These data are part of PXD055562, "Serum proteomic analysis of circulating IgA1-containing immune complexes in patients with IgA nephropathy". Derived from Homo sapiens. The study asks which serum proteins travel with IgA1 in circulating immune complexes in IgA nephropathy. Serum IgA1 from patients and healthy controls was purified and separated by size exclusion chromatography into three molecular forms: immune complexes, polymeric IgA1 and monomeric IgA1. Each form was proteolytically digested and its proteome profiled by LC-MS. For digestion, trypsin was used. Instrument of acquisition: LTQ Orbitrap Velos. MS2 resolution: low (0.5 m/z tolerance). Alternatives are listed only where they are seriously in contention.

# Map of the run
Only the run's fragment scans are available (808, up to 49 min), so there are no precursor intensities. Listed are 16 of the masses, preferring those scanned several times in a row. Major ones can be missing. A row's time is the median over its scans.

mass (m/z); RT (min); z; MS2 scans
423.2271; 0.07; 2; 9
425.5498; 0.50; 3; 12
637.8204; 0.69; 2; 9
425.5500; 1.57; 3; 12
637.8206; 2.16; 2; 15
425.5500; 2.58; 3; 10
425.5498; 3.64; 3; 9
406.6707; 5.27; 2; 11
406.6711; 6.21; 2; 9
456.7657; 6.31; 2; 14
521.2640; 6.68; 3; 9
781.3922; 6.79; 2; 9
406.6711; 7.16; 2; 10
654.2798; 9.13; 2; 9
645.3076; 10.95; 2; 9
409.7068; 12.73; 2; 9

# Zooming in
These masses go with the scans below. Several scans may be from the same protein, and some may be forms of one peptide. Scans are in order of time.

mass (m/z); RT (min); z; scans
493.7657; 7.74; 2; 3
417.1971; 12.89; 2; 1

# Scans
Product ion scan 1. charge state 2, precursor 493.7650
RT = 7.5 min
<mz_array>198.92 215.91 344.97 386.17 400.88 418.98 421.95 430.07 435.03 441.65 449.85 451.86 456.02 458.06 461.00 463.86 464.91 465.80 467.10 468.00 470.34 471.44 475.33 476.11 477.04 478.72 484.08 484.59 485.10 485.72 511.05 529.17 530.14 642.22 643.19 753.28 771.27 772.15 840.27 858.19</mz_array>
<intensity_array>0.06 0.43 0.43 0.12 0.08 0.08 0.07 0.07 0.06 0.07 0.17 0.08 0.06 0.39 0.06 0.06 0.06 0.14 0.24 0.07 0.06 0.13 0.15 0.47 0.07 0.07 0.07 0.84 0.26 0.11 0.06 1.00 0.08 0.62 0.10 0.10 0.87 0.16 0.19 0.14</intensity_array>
First choice: SQELPREK
Conf.: secure, 98%
From: Immunoglobulin heavy constant alpha 1 (IGHA1, P01876) (or a close relative)
Annotated peaks:
198.92  b2-NH3
215.91  b2
344.97  b3
386.17  y6++
430.07  a4
458.06  b4
484.59  prec-H2O++
511.05  y4-H2O
529.17  y4
530.14  y4 13C
642.22  y5
643.19  y5 13C
753.28  y6-H2O
771.27  y6
772.15  y6 13C
840.27  b7

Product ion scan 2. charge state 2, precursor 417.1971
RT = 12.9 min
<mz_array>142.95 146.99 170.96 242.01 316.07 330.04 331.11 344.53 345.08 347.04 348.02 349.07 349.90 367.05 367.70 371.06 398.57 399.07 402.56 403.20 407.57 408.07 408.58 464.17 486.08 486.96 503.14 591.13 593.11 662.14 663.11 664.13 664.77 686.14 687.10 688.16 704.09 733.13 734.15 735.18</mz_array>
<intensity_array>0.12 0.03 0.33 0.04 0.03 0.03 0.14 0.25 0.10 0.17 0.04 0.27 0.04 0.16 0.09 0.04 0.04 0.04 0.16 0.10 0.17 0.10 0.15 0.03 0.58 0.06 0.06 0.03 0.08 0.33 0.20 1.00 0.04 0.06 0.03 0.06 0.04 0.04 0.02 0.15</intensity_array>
First choice: EIEDAEK
Conf.: uncertain, 40%
Annotated peaks:
146.99  y1
347.04  y3
408.07  prec-H2O++
591.13  y5

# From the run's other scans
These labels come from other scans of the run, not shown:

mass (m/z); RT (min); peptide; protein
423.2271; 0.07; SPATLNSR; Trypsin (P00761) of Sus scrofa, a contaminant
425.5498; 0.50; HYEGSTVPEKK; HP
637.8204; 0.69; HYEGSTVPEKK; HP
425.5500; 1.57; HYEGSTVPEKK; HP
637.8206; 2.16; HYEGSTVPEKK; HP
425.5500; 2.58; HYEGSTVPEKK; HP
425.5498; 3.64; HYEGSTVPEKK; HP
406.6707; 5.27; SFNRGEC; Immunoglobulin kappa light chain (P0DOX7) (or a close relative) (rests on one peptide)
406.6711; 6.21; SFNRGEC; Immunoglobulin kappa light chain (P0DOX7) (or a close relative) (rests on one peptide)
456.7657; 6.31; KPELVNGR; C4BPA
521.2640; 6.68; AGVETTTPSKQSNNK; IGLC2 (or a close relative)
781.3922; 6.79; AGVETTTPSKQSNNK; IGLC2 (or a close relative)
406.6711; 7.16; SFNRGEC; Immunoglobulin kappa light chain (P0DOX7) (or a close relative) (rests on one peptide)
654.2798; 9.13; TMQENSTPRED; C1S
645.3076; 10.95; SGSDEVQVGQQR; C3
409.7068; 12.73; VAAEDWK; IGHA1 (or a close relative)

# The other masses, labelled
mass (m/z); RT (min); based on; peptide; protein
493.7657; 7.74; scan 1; SQELPREK; IGHA1 (or a close relative)
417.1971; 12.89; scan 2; EIEDAEK (only a guess); -